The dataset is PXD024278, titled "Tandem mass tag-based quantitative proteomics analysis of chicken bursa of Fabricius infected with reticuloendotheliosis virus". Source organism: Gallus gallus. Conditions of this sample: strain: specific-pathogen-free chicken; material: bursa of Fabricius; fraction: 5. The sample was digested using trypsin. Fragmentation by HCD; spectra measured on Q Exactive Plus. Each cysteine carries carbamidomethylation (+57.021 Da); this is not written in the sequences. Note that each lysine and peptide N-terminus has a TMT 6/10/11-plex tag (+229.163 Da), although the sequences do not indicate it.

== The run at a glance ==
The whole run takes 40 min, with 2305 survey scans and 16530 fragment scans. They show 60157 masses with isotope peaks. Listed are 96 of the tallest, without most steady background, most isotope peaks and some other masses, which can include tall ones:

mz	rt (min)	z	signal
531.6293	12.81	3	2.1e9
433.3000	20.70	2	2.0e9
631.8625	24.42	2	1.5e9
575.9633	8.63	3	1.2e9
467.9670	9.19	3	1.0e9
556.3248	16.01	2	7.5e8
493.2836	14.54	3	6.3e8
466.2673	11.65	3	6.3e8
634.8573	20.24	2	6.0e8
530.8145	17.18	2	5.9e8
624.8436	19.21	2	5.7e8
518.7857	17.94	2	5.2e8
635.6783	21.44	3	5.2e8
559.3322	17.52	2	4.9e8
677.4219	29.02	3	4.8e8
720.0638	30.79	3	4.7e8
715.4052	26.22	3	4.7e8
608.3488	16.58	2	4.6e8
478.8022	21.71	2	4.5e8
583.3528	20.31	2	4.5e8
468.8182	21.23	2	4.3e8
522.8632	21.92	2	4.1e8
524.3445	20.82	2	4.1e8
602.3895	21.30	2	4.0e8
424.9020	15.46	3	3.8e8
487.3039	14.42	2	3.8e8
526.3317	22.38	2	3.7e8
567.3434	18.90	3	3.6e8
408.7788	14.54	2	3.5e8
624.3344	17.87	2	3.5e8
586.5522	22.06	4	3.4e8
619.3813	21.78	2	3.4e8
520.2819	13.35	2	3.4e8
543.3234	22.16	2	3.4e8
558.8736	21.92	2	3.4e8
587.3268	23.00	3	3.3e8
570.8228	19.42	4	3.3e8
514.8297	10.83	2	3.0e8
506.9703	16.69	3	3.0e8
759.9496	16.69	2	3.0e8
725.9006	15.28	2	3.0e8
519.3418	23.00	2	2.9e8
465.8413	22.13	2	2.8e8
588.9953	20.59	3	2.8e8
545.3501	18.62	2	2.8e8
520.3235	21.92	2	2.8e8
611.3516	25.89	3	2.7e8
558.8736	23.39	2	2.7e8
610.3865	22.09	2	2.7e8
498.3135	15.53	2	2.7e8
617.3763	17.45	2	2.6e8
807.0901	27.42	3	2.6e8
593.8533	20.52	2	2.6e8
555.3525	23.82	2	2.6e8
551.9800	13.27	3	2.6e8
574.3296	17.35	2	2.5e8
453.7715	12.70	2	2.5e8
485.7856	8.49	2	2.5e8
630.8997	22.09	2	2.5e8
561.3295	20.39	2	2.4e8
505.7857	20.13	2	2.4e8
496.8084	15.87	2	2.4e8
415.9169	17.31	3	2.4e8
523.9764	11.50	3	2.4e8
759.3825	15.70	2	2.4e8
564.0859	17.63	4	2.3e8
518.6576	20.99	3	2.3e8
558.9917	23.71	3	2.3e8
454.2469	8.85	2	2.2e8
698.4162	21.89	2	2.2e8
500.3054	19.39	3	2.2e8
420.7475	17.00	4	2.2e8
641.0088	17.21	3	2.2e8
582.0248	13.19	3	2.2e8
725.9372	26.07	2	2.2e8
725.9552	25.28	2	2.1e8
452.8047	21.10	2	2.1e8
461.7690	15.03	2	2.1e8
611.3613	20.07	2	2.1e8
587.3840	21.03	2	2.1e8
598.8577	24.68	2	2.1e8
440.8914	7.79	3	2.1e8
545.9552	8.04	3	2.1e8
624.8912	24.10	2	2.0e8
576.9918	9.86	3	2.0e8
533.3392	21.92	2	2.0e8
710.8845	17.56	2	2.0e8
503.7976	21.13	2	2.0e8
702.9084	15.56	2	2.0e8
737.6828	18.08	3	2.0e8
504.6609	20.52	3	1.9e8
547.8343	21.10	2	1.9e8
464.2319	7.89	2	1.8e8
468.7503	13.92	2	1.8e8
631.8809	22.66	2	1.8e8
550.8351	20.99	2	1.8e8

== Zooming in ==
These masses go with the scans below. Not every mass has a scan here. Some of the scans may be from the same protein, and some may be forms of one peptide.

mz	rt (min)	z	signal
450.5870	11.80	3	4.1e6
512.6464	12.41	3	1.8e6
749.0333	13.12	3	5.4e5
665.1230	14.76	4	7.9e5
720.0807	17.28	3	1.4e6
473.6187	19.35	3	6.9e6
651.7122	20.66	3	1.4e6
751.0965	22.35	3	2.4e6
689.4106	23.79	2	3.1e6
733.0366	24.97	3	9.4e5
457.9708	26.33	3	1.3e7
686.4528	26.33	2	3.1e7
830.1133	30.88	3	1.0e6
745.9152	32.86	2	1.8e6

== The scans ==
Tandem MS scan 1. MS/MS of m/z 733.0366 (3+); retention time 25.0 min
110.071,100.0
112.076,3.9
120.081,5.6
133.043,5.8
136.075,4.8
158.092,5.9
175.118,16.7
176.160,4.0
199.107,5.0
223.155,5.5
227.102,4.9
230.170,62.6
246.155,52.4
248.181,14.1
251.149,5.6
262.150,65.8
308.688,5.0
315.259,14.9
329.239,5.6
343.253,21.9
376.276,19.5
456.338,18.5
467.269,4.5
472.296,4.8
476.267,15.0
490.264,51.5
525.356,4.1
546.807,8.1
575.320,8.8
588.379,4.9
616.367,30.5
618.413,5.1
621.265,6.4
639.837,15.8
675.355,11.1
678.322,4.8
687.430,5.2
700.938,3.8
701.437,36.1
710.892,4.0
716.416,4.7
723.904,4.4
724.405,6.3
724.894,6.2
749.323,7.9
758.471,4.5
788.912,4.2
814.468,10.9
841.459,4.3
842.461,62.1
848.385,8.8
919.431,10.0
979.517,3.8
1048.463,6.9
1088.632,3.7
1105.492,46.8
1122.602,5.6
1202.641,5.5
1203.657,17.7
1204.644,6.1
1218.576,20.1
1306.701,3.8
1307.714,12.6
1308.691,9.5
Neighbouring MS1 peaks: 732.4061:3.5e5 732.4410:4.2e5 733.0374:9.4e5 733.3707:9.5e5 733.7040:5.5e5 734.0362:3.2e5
Likeliest peptide: LLCPEHLGEAVQMEDAR
Confidence: 0.99
Fragment ions:
110.071,100.0 = Imm-H
112.076,3.9 = ?
120.081,5.6 = ?
133.043,5.8 = Imm-C(cam)
136.075,4.8 = ?
158.092,5.9 = y1-NH3
175.118,16.7 = y1
176.160,4.0 = ?
199.107,5.0 = int(PE-CO)
223.155,5.5 = int(HL-CO)
227.102,4.9 = int(PE)
230.170,62.6 = whole tag
246.155,52.4 = y2
248.181,14.1 = ?
251.149,5.6 = int(HL)
262.150,65.8 = ?
308.688,5.0 = ?
315.259,14.9 = a1
329.239,5.6 = ?
343.253,21.9 = b1
376.276,19.5 = ?
456.338,18.5 = b2
467.269,4.5 = ?
472.296,4.8 = ?
476.267,15.0 = ?
490.264,51.5 = b6 2+
525.356,4.1 = ?
546.807,8.1 = b7 2+
575.320,8.8 = b8 2+
588.379,4.9 = ?
616.367,30.5 = b3
618.413,5.1 = ?
621.265,6.4 = y5
639.837,15.8 = b9 2+
675.355,11.1 = b10 2+
678.322,4.8 = y12 2+
687.430,5.2 = ?
700.938,3.8 = ?
701.437,36.1 = ?
710.892,4.0 = ?
716.416,4.7 = ?
723.904,4.4 = ?
724.405,6.3 = ?
724.894,6.2 = b11 2+
749.323,7.9 = y6
758.471,4.5 = ?
788.912,4.2 = ?
814.468,10.9 = a5
841.459,4.3 = ?
842.461,62.1 = b5
848.385,8.8 = y7
919.431,10.0 = y8
979.517,3.8 = b6
1048.463,6.9 = y9
1088.632,3.7 = ?
1105.492,46.8 = y10
1122.602,5.6 = ?
1202.641,5.5 = ?
1203.657,17.7 = ?
1204.644,6.1 = ?
1218.576,20.1 = y11
1306.701,3.8 = ?
1307.714,12.6 = ?
1308.691,9.5 = ?

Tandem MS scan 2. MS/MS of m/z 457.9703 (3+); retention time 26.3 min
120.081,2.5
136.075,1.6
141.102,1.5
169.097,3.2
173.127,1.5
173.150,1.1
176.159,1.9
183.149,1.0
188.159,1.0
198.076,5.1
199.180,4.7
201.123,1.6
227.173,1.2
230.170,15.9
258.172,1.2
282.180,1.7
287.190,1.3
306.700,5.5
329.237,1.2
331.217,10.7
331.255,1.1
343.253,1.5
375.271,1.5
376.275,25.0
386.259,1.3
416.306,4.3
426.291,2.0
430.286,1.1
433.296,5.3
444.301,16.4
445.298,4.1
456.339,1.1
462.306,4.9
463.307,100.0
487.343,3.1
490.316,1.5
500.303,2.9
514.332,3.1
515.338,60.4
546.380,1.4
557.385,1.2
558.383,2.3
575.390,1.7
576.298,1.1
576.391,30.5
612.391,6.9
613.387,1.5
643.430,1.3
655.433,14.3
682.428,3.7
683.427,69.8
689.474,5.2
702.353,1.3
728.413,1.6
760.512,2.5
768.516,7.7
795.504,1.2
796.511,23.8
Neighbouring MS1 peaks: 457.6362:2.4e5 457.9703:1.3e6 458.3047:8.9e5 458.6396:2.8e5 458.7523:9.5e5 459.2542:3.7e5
Likeliest peptide: TIAPALISK
Confidence: 0.99
Fragment ions:
120.081,2.5 = ?
136.075,1.6 = ?
141.102,1.5 = int(AP-CO)
169.097,3.2 = int(AP)
173.127,1.5 = int(IS-CO)
173.150,1.1 = ?
176.159,1.9 = ?
183.149,1.0 = ?
188.159,1.0 = ?
198.076,5.1 = ?
199.180,4.7 = int(LI-CO)
201.123,1.6 = int(IS)
227.173,1.2 = int(LI)
230.170,15.9 = whole tag
258.172,1.2 = ?
282.180,1.7 = int(IAP)
287.190,1.3 = ?
306.700,5.5 = ?
329.237,1.2 = ?
331.217,10.7 = b1
331.255,1.1 = ?
343.253,1.5 = ?
375.271,1.5 = ?
376.275,25.0 = y1
386.259,1.3 = ?
416.306,4.3 = a2
426.291,2.0 = b2-H2O
430.286,1.1 = ?
433.296,5.3 = ?
444.301,16.4 = b2
445.298,4.1 = y2-H2O
456.339,1.1 = ?
462.306,4.9 = ?
463.307,100.0 = y2
487.343,3.1 = a3
490.316,1.5 = ?
500.303,2.9 = ?
514.332,3.1 = ?
515.338,60.4 = b3
546.380,1.4 = ?
557.385,1.2 = ?
558.383,2.3 = y3-H2O
575.390,1.7 = ?
576.298,1.1 = ?
576.391,30.5 = y3
612.391,6.9 = b4
613.387,1.5 = ?
643.430,1.3 = ?
655.433,14.3 = a5
682.428,3.7 = ?
683.427,69.8 = b5
689.474,5.2 = y4
702.353,1.3 = ?
728.413,1.6 = ?
760.512,2.5 = y5
768.516,7.7 = a6
795.504,1.2 = ?
796.511,23.8 = b6

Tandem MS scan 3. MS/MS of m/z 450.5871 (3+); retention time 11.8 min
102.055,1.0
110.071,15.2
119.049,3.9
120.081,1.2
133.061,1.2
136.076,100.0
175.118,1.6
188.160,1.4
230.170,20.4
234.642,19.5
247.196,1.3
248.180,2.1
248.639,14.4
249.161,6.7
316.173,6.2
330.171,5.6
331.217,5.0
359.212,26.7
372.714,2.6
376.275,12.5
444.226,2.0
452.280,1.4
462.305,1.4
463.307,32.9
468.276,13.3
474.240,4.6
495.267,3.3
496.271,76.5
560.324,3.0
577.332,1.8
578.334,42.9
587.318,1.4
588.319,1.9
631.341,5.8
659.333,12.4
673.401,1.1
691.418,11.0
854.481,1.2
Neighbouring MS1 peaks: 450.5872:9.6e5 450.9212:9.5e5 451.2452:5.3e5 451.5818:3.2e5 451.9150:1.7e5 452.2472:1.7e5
Likeliest peptide: EHYIDSK
Confidence: 0.99
Fragment ions:
102.055,1.0 = Imm-E
110.071,15.2 = Imm-H
119.049,3.9 = ?
120.081,1.2 = ?
133.061,1.2 = ?
136.076,100.0 = Imm-Y
175.118,1.6 = ?
188.160,1.4 = ?
230.170,20.4 = whole tag
234.642,19.5 = ?
247.196,1.3 = ?
248.180,2.1 = ?
248.639,14.4 = b2 2+
249.161,6.7 = ?
316.173,6.2 = ?
330.171,5.6 = b3 2+
331.217,5.0 = a1
359.212,26.7 = b1
372.714,2.6 = ?
376.275,12.5 = y1
444.226,2.0 = b5 2+
452.280,1.4 = ?
462.305,1.4 = ?
463.307,32.9 = y2
468.276,13.3 = a2
474.240,4.6 = ?
495.267,3.3 = ?
496.271,76.5 = b2
560.324,3.0 = y3-H2O
577.332,1.8 = ?
578.334,42.9 = y3
587.318,1.4 = ?
588.319,1.9 = ?
631.341,5.8 = a3
659.333,12.4 = b3
673.401,1.1 = y4-H2O
691.418,11.0 = y4
854.481,1.2 = y5

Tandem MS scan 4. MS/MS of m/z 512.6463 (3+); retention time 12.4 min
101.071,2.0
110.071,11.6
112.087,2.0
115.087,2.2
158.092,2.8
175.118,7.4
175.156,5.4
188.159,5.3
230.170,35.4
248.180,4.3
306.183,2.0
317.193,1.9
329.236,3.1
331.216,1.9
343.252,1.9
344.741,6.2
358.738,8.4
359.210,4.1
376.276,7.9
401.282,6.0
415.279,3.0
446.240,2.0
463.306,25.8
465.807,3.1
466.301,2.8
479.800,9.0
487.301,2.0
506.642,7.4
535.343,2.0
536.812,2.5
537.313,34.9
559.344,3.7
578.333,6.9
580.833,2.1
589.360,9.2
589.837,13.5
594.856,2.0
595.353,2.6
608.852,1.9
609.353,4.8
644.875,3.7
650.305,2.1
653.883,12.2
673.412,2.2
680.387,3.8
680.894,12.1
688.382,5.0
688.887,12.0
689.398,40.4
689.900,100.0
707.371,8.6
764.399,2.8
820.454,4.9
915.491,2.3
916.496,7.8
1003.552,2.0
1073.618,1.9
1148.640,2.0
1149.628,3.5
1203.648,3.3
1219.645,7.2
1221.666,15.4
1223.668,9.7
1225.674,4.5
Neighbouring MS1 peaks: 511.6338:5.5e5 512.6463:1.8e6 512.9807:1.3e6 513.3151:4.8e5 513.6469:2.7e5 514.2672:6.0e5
Likeliest peptide: EKIEDSK
Confidence: 0.99
Fragment ions:
101.071,2.0 = ?
110.071,11.6 = ?
112.087,2.0 = ?
115.087,2.2 = ?
158.092,2.8 = ?
175.118,7.4 = ?
175.156,5.4 = ?
188.159,5.3 = ?
230.170,35.4 = whole tag
248.180,4.3 = ?
306.183,2.0 = ?
317.193,1.9 = ?
329.236,3.1 = ?
331.216,1.9 = a1
343.252,1.9 = ?
344.741,6.2 = ?
358.738,8.4 = b2 2+
359.210,4.1 = b1
376.276,7.9 = y1
401.282,6.0 = ?
415.279,3.0 = b3 2+
446.240,2.0 = ?
463.306,25.8 = y2
465.807,3.1 = ?
466.301,2.8 = ?
479.800,9.0 = b4 2+
487.301,2.0 = ?
506.642,7.4 = p-H2O 3+
535.343,2.0 = ?
536.812,2.5 = ?
537.313,34.9 = b5 2+
559.344,3.7 = ?
578.333,6.9 = y3
580.833,2.1 = b6 2+
589.360,9.2 = y6 2+
589.837,13.5 = ?
594.856,2.0 = ?
595.353,2.6 = ?
608.852,1.9 = ?
609.353,4.8 = ?
644.875,3.7 = ?
650.305,2.1 = ?
653.883,12.2 = ?
673.412,2.2 = ?
680.387,3.8 = ?
680.894,12.1 = ?
688.382,5.0 = ?
688.887,12.0 = ?
689.398,40.4 = ?
689.900,100.0 = ?
707.371,8.6 = y4
764.399,2.8 = ?
820.454,4.9 = y5
915.491,2.3 = ?
916.496,7.8 = ?
1003.552,2.0 = ?
1073.618,1.9 = b5
1148.640,2.0 = ?
1149.628,3.5 = ?
1203.648,3.3 = ?
1219.645,7.2 = ?
1221.666,15.4 = ?
1223.668,9.7 = ?
1225.674,4.5 = ?

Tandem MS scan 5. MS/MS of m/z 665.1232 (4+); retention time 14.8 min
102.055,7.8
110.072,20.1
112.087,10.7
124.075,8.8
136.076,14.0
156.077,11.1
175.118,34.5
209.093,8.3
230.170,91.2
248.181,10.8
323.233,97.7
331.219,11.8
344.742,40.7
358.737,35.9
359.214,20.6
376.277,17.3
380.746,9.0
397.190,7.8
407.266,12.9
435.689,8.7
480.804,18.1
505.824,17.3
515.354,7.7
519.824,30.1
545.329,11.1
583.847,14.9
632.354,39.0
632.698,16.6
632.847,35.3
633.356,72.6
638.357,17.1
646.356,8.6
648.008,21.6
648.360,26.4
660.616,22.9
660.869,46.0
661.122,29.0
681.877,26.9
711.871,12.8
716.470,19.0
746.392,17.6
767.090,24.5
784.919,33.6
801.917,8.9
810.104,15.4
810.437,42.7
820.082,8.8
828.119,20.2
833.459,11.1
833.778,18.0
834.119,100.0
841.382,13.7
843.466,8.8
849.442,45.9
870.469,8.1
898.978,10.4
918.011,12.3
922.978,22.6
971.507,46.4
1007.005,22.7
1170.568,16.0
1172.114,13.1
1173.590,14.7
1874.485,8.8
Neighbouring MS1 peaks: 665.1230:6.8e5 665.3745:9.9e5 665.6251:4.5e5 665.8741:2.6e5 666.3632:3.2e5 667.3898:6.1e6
Likeliest peptide: EKPPQQESGEEVTDLKR
Confidence: 0.99
Fragment ions:
102.055,7.8 = Imm-E
110.072,20.1 = ?
112.087,10.7 = Imm-R-NH3
124.075,8.8 = ?
136.076,14.0 = ?
156.077,11.1 = ?
175.118,34.5 = y1
209.093,8.3 = ?
230.170,91.2 = whole tag
248.181,10.8 = ?
323.233,97.7 = y3 2+
331.219,11.8 = a1
344.742,40.7 = ?
358.737,35.9 = b2 2+
359.214,20.6 = b1
376.277,17.3 = ?
380.746,9.0 = y4 2+
397.190,7.8 = ?
407.266,12.9 = b3 2+
435.689,8.7 = ?
480.804,18.1 = y6 2+
505.824,17.3 = ?
515.354,7.7 = y2-NH3
519.824,30.1 = b5 2+
545.329,11.1 = y7 2+
583.847,14.9 = b6 2+
632.354,39.0 = ?
632.698,16.6 = ?
632.847,35.3 = ?
633.356,72.6 = ?
638.357,17.1 = y9 2+
646.356,8.6 = ?
648.008,21.6 = y15 3+
648.360,26.4 = b7 2+
660.616,22.9 = p-H2O 4+
660.869,46.0 = p-NH3 4+
661.122,29.0 = p-NH3 4+ 13C
681.877,26.9 = y10 2+
711.871,12.8 = ?
716.470,19.0 = b2
746.392,17.6 = y11 2+
767.090,24.5 = y16 3+
784.919,33.6 = b10 2+
801.917,8.9 = y12-NH3 2+
810.104,15.4 = ?
810.437,42.7 = y12 2+
820.082,8.8 = ?
828.119,20.2 = ?
833.459,11.1 = ?
833.778,18.0 = ?
834.119,100.0 = ?
841.382,13.7 = ?
843.466,8.8 = ?
849.442,45.9 = b11 2+
870.469,8.1 = ?
898.978,10.4 = b12 2+
918.011,12.3 = ?
922.978,22.6 = y14 2+
971.507,46.4 = y15 2+
1007.005,22.7 = b14 2+
1170.568,16.0 = ?
1172.114,13.1 = ?
1173.590,14.7 = ?
1874.485,8.8 = ?

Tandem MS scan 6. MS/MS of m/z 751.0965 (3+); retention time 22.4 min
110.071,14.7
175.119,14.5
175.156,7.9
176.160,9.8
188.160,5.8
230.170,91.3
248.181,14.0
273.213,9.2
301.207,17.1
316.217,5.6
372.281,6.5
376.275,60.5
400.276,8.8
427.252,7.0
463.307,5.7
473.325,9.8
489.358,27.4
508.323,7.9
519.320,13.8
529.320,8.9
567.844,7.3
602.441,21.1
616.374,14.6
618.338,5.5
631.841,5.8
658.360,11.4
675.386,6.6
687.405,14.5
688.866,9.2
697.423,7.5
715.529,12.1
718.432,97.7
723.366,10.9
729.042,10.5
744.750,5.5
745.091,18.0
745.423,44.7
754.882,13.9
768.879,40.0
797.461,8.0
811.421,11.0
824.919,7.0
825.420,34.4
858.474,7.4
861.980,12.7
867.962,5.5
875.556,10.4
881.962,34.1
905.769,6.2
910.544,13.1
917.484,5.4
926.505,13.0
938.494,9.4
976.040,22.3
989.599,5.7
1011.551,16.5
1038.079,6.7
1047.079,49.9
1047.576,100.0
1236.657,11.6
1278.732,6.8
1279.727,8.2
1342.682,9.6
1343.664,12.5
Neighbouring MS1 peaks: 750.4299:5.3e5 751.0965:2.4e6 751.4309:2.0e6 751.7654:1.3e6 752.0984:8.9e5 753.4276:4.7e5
Likeliest peptide: AVEEKSCNCLLLK
Confidence: 0.99
Fragment ions:
110.071,14.7 = ?
175.119,14.5 = ?
175.156,7.9 = ?
176.160,9.8 = ?
188.160,5.8 = ?
230.170,91.3 = whole tag
248.181,14.0 = ?
273.213,9.2 = a1
301.207,17.1 = b1
316.217,5.6 = ?
372.281,6.5 = a2
376.275,60.5 = y1
400.276,8.8 = b2
427.252,7.0 = ?
463.307,5.7 = ?
473.325,9.8 = ?
489.358,27.4 = y2
508.323,7.9 = ?
519.320,13.8 = ?
529.320,8.9 = b3
567.844,7.3 = ?
602.441,21.1 = y3
616.374,14.6 = ?
618.338,5.5 = ?
631.841,5.8 = b7 2+
658.360,11.4 = b4
675.386,6.6 = ?
687.405,14.5 = ?
688.866,9.2 = b8 2+
697.423,7.5 = ?
715.529,12.1 = y4
718.432,97.7 = ?
723.366,10.9 = ?
729.042,10.5 = ?
744.750,5.5 = ?
745.091,18.0 = p-H2O 3+
745.423,44.7 = p-NH3 3+
754.882,13.9 = ?
768.879,40.0 = b9 2+
797.461,8.0 = y9 2+
811.421,11.0 = ?
824.919,7.0 = ?
825.420,34.4 = b10 2+
858.474,7.4 = ?
861.980,12.7 = y10 2+
867.962,5.5 = ?
875.556,10.4 = y5
881.962,34.1 = b11 2+
905.769,6.2 = ?
910.544,13.1 = ?
917.484,5.4 = ?
926.505,13.0 = y11 2+
938.494,9.4 = b12 2+
976.040,22.3 = y12 2+
989.599,5.7 = y6
1011.551,16.5 = ?
1038.079,6.7 = ?
1047.079,49.9 = ?
1047.576,100.0 = ?
1236.657,11.6 = y8
1278.732,6.8 = ?
1279.727,8.2 = ?
1342.682,9.6 = ?
1343.664,12.5 = ?

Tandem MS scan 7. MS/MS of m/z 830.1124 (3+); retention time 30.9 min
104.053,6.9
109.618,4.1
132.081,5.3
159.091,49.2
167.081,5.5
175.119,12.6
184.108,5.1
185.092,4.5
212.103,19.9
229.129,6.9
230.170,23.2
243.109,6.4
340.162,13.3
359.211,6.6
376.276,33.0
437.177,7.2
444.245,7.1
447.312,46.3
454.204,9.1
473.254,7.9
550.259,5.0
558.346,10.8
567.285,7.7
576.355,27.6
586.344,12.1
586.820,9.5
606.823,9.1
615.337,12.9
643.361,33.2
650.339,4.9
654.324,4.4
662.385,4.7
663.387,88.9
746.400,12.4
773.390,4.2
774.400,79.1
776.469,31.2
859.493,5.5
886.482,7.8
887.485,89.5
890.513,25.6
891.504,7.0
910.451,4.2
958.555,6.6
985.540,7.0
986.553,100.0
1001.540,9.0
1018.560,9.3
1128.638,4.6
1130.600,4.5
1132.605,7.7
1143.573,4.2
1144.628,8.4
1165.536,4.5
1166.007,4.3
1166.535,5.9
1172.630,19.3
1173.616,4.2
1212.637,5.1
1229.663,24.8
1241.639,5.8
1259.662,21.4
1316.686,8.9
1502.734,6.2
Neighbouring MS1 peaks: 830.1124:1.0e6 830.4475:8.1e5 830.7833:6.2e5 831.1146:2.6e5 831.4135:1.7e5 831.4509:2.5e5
Likeliest peptide: ENLGMLVWSPNQNLSEAK
Confidence: 0.99
Fragment ions:
104.053,6.9 = Imm-M
109.618,4.1 = ?
132.081,5.3 = ?
159.091,49.2 = Imm-W
167.081,5.5 = int(SP-H2O)
175.119,12.6 = ?
184.108,5.1 = int(PN-CO)
185.092,4.5 = int(SP)
212.103,19.9 = int(PN)
229.129,6.9 = ?
230.170,23.2 = whole tag
243.109,6.4 = int(NQ)
340.162,13.3 = int(PNQ)
359.211,6.6 = b1
376.276,33.0 = y1
437.177,7.2 = ?
444.245,7.1 = ?
447.312,46.3 = y2
454.204,9.1 = int(PNQN)
473.254,7.9 = b2
550.259,5.0 = ?
558.346,10.8 = a3
567.285,7.7 = int(PNQNL)
576.355,27.6 = y3
586.344,12.1 = b3
586.820,9.5 = ?
606.823,9.1 = y9-NH3 2+
615.337,12.9 = y9 2+
643.361,33.2 = b4
650.339,4.9 = y10-NH3 2+
654.324,4.4 = ?
662.385,4.7 = ?
663.387,88.9 = y4
746.400,12.4 = a5
773.390,4.2 = ?
774.400,79.1 = b5
776.469,31.2 = y5
859.493,5.5 = a6
886.482,7.8 = ?
887.485,89.5 = b6
890.513,25.6 = y6
891.504,7.0 = ?
910.451,4.2 = ?
958.555,6.6 = a7
985.540,7.0 = ?
986.553,100.0 = b7
1001.540,9.0 = y7-NH3
1018.560,9.3 = ?
1128.638,4.6 = ?
1130.600,4.5 = ?
1132.605,7.7 = y8
1143.573,4.2 = ?
1144.628,8.4 = ?
1165.536,4.5 = ?
1166.007,4.3 = ?
1166.535,5.9 = ?
1172.630,19.3 = b8
1173.616,4.2 = ?
1212.637,5.1 = y9-NH3
1229.663,24.8 = y9
1241.639,5.8 = ?
1259.662,21.4 = b9
1316.686,8.9 = y10
1502.734,6.2 = ?

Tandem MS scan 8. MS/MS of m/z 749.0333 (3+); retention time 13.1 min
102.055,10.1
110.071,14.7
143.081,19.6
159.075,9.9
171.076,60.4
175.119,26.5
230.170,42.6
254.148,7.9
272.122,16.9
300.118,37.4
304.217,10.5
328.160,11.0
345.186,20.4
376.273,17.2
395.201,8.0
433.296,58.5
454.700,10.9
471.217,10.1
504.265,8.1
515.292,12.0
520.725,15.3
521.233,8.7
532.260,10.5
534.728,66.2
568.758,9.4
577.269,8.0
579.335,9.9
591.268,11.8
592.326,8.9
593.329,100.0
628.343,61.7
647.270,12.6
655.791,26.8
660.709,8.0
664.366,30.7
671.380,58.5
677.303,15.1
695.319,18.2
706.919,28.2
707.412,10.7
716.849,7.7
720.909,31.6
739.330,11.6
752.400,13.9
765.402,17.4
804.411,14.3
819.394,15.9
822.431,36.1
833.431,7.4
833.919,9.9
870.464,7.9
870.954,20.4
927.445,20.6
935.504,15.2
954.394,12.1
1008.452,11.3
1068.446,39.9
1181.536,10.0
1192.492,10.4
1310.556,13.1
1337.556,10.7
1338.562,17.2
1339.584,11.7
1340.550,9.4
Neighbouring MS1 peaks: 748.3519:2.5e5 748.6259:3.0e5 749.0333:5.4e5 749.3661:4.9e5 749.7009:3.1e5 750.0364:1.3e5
Likeliest peptide: not identified

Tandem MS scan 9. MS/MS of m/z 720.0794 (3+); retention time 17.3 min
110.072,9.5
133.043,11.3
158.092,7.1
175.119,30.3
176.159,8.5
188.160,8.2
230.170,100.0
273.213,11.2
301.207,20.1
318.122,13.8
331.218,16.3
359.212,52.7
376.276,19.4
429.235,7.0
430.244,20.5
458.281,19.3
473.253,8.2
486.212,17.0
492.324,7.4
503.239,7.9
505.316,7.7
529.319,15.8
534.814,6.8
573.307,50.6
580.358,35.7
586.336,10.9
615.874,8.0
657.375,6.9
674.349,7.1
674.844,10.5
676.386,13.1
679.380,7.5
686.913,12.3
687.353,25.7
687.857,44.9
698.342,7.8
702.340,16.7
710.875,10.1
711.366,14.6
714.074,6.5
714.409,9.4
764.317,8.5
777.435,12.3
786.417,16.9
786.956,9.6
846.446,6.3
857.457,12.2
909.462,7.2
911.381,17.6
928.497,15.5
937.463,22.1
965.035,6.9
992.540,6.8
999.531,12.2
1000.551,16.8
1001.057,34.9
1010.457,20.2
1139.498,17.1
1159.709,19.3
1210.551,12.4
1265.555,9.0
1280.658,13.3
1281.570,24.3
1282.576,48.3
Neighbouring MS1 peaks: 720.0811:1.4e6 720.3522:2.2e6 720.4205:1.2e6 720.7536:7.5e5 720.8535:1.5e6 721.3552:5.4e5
Likeliest peptide: ENLAEAAAPAKEEK
Confidence: 0.99
Fragment ions:
110.072,9.5 = ?
133.043,11.3 = ?
158.092,7.1 = ?
175.119,30.3 = ?
176.159,8.5 = ?
188.160,8.2 = ?
230.170,100.0 = whole tag
273.213,11.2 = ?
301.207,20.1 = ?
318.122,13.8 = ?
331.218,16.3 = a1
359.212,52.7 = b1
376.276,19.4 = y1
429.235,7.0 = ?
430.244,20.5 = ?
458.281,19.3 = ?
473.253,8.2 = b2
486.212,17.0 = ?
492.324,7.4 = ?
503.239,7.9 = ?
505.316,7.7 = y2
529.319,15.8 = ?
534.814,6.8 = ?
573.307,50.6 = ?
580.358,35.7 = y6 2+
586.336,10.9 = b3
615.874,8.0 = y7 2+
657.375,6.9 = b4
674.349,7.1 = ?
674.844,10.5 = ?
676.386,13.1 = ?
679.380,7.5 = ?
686.913,12.3 = y9 2+
687.353,25.7 = ?
687.857,44.9 = ?
698.342,7.8 = ?
702.340,16.7 = ?
710.875,10.1 = ?
711.366,14.6 = ?
714.074,6.5 = p-H2O 3+
714.409,9.4 = p-NH3 3+
764.317,8.5 = ?
777.435,12.3 = ?
786.417,16.9 = b5
786.956,9.6 = y11 2+
846.446,6.3 = ?
857.457,12.2 = b6
909.462,7.2 = ?
911.381,17.6 = ?
928.497,15.5 = b7
937.463,22.1 = ?
965.035,6.9 = ?
992.540,6.8 = ?
999.531,12.2 = b8
1000.551,16.8 = ?
1001.057,34.9 = ?
1010.457,20.2 = ?
1139.498,17.1 = ?
1159.709,19.3 = y6
1210.551,12.4 = ?
1265.555,9.0 = ?
1280.658,13.3 = ?
1281.570,24.3 = ?
1282.576,48.3 = ?
Another precursor seems to contribute: AEVFTCPACR, 2+, precursor 720.35. Ions: 175.119 y1, 503.239 y4, 529.319 b3, 676.386 b4, 764.317 y6, 777.435 b5, 911.381 y7, 937.463 b6, 1010.457 y8, 1139.498 y9

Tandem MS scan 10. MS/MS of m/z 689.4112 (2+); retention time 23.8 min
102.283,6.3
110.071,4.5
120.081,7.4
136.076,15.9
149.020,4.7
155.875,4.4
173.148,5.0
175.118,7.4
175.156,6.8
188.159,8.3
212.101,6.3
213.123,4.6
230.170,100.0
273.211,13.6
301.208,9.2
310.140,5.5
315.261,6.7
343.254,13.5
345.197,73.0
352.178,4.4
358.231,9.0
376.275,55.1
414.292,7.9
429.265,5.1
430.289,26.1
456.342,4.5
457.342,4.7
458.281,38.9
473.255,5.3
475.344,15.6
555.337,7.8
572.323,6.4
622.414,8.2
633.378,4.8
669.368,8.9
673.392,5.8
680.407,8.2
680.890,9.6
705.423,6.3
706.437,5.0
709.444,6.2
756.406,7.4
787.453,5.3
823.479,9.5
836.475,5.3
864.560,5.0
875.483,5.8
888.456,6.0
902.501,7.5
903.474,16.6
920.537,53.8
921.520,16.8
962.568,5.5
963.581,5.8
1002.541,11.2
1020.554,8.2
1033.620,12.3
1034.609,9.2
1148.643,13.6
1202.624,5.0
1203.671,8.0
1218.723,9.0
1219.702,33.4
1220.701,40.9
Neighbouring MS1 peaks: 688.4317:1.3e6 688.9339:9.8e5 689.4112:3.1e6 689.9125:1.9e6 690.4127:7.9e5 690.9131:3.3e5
Likeliest peptide: DLPNSFVK
Confidence: 0.99
Fragment ions:
102.283,6.3 = ?
110.071,4.5 = ?
120.081,7.4 = Imm-F
136.076,15.9 = ?
149.020,4.7 = ?
155.875,4.4 = ?
173.148,5.0 = ?
175.118,7.4 = ?
175.156,6.8 = ?
188.159,8.3 = ?
212.101,6.3 = int(PN)
213.123,4.6 = ?
230.170,100.0 = whole tag
273.211,13.6 = ?
301.208,9.2 = ?
310.140,5.5 = ?
315.261,6.7 = ?
343.254,13.5 = ?
345.197,73.0 = b1
352.178,4.4 = ?
358.231,9.0 = ?
376.275,55.1 = y1
414.292,7.9 = ?
429.265,5.1 = ?
430.289,26.1 = a2
456.342,4.5 = ?
457.342,4.7 = ?
458.281,38.9 = b2
473.255,5.3 = ?
475.344,15.6 = y2
555.337,7.8 = b3
572.323,6.4 = ?
622.414,8.2 = y3
633.378,4.8 = ?
669.368,8.9 = b4
673.392,5.8 = ?
680.407,8.2 = p-H2O 2+
680.890,9.6 = p-NH3 2+
705.423,6.3 = ?
706.437,5.0 = ?
709.444,6.2 = y4
756.406,7.4 = b5
787.453,5.3 = ?
823.479,9.5 = y5
836.475,5.3 = ?
864.560,5.0 = ?
875.483,5.8 = a6
888.456,6.0 = ?
902.501,7.5 = ?
903.474,16.6 = b6
920.537,53.8 = y6
921.520,16.8 = ?
962.568,5.5 = ?
963.581,5.8 = ?
1002.541,11.2 = b7
1020.554,8.2 = ?
1033.620,12.3 = y7
1034.609,9.2 = ?
1148.643,13.6 = ?
1202.624,5.0 = ?
1203.671,8.0 = ?
1218.723,9.0 = ?
1219.702,33.4 = ?
1220.701,40.9 = ?

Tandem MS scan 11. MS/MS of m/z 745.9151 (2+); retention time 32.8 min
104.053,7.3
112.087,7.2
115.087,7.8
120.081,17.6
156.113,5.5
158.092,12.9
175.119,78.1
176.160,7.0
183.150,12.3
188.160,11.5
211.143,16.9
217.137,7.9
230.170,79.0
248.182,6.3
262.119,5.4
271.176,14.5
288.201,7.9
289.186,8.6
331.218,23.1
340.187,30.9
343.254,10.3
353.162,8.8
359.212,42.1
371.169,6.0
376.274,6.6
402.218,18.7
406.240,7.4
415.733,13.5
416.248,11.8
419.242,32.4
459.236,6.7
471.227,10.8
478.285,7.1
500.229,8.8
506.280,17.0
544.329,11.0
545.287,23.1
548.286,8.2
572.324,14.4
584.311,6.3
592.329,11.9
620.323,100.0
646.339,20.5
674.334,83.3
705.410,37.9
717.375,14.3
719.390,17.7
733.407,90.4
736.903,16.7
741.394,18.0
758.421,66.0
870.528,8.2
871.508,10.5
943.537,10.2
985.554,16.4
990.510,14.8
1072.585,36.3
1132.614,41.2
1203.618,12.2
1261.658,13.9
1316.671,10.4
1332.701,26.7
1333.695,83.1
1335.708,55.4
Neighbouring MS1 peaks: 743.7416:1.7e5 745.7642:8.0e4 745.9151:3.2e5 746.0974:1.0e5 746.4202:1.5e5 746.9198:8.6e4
Likeliest peptide: EFNIPLEMLR
Confidence: 0.99
Fragment ions:
104.053,7.3 = Imm-M
112.087,7.2 = Imm-R-NH3
115.087,7.8 = ?
120.081,17.6 = Imm-F
156.113,5.5 = ?
158.092,12.9 = y1-NH3
175.119,78.1 = y1
176.160,7.0 = ?
183.150,12.3 = int(IP-CO)
188.160,11.5 = ?
211.143,16.9 = int(IP)
217.137,7.9 = ?
230.170,79.0 = whole tag
248.182,6.3 = ?
262.119,5.4 = int(FN)
271.176,14.5 = y2-NH3
288.201,7.9 = y2
289.186,8.6 = ?
331.218,23.1 = a1
340.187,30.9 = int(PLE)
343.254,10.3 = ?
353.162,8.8 = ?
359.212,42.1 = b1
371.169,6.0 = ?
376.274,6.6 = ?
402.218,18.7 = y3-NH3
406.240,7.4 = ?
415.733,13.5 = ?
416.248,11.8 = ?
419.242,32.4 = y3
459.236,6.7 = ?
471.227,10.8 = int(PLEM)
478.285,7.1 = a2
500.229,8.8 = ?
506.280,17.0 = b2
544.329,11.0 = ?
545.287,23.1 = ?
548.286,8.2 = y4
572.324,14.4 = ?
584.311,6.3 = int(PLEML)
592.329,11.9 = a3
620.323,100.0 = b3
646.339,20.5 = ?
674.334,83.3 = ?
705.410,37.9 = a4
717.375,14.3 = ?
719.390,17.7 = ?
733.407,90.4 = b4
736.903,16.7 = p-H2O 2+
741.394,18.0 = y6-NH3
758.421,66.0 = y6
870.528,8.2 = ?
871.508,10.5 = y7
943.537,10.2 = b6
985.554,16.4 = y8
990.510,14.8 = ?
1072.585,36.3 = b7
1132.614,41.2 = y9
1203.618,12.2 = b8
1261.658,13.9 = ?
1316.671,10.4 = ?
1332.701,26.7 = ?
1333.695,83.1 = ?
1335.708,55.4 = ?

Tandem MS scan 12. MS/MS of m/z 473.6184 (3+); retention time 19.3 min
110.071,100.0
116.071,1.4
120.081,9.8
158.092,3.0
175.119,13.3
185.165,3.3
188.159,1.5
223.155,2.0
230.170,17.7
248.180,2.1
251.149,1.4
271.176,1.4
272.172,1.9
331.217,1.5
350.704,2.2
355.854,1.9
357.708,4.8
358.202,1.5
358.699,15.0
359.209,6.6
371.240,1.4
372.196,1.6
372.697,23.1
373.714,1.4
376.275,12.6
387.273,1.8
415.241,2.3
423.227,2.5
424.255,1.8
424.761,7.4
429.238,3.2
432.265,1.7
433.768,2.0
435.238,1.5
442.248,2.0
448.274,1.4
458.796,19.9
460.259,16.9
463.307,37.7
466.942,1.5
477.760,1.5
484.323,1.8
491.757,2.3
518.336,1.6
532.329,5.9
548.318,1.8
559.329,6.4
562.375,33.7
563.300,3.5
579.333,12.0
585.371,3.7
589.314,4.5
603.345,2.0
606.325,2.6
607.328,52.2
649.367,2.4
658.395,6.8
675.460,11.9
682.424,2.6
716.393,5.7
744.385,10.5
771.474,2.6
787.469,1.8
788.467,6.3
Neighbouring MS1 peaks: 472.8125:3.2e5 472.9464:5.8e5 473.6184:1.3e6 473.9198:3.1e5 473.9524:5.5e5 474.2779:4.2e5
Likeliest peptide: ETFHLVSK
Confidence: 0.99
Fragment ions:
110.071,100.0 = Imm-H
116.071,1.4 = ?
120.081,9.8 = Imm-F
158.092,3.0 = ?
175.119,13.3 = ?
185.165,3.3 = ?
188.159,1.5 = ?
223.155,2.0 = y2-H2O 2+
230.170,17.7 = whole tag
248.180,2.1 = ?
251.149,1.4 = int(HL)
271.176,1.4 = ?
272.172,1.9 = ?
331.217,1.5 = a1
350.704,2.2 = ?
355.854,1.9 = ?
357.708,4.8 = ?
358.202,1.5 = ?
358.699,15.0 = ?
359.209,6.6 = b1
371.240,1.4 = ?
372.196,1.6 = ?
372.697,23.1 = b4 2+
373.714,1.4 = ?
376.275,12.6 = y1
387.273,1.8 = ?
415.241,2.3 = ?
423.227,2.5 = ?
424.255,1.8 = ?
424.761,7.4 = ?
429.238,3.2 = b5 2+
432.265,1.7 = a2
433.768,2.0 = ?
435.238,1.5 = ?
442.248,2.0 = b2-H2O
448.274,1.4 = ?
458.796,19.9 = ?
460.259,16.9 = b2
463.307,37.7 = y2
466.942,1.5 = ?
477.760,1.5 = ?
484.323,1.8 = ?
491.757,2.3 = ?
518.336,1.6 = ?
532.329,5.9 = ?
548.318,1.8 = ?
559.329,6.4 = ?
562.375,33.7 = y3
563.300,3.5 = ?
579.333,12.0 = a3
585.371,3.7 = ?
589.314,4.5 = b3-H2O
603.345,2.0 = ?
606.325,2.6 = ?
607.328,52.2 = b3
649.367,2.4 = ?
658.395,6.8 = ?
675.460,11.9 = y4
682.424,2.6 = ?
716.393,5.7 = a4
744.385,10.5 = b4
771.474,2.6 = ?
787.469,1.8 = ?
788.467,6.3 = ?

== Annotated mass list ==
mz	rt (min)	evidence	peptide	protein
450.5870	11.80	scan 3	EHYIDSK	COG3
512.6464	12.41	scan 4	EKIEDSK	NASP
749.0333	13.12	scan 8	not assigned	-
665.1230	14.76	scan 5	EKPPQQESGEEVTDLKR	SHTN1
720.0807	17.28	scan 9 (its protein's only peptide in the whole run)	ENLAEAAAPAKEEK	PALM (rests on one peptide)
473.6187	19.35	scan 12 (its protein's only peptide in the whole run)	ETFHLVSK	AP3S1 (rests on one peptide)
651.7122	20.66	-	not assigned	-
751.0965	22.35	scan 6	AVEEKSCNCLLLK	ENO1
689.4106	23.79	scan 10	DLPNSFVK	PI4KA
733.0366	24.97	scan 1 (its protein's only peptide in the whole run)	LLCPEHLGEAVQMEDAR	KMT2D (rests on one peptide)
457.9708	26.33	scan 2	TIAPALISK	ENO1
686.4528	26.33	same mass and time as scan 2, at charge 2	TIAPALISK	ENO1
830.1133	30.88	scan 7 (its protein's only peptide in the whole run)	ENLGMLVWSPNQNLSEAK	RCOR1 (rests on one peptide)
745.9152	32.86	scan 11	EFNIPLEMLR	PI4KA

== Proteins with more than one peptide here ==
- Scans 2 and 6: 2 peptides of Alpha-enolase (ENO1, P51913). These scans cover residues 72-80 and 331-343 of its 434 residues.
- Scans 10 and 11: 2 peptides of Phosphatidylinositol 4-kinase alpha (PI4KA, A0A8V0ZYM1). These scans cover residues 342-351 and 411-418 of its 2123 residues.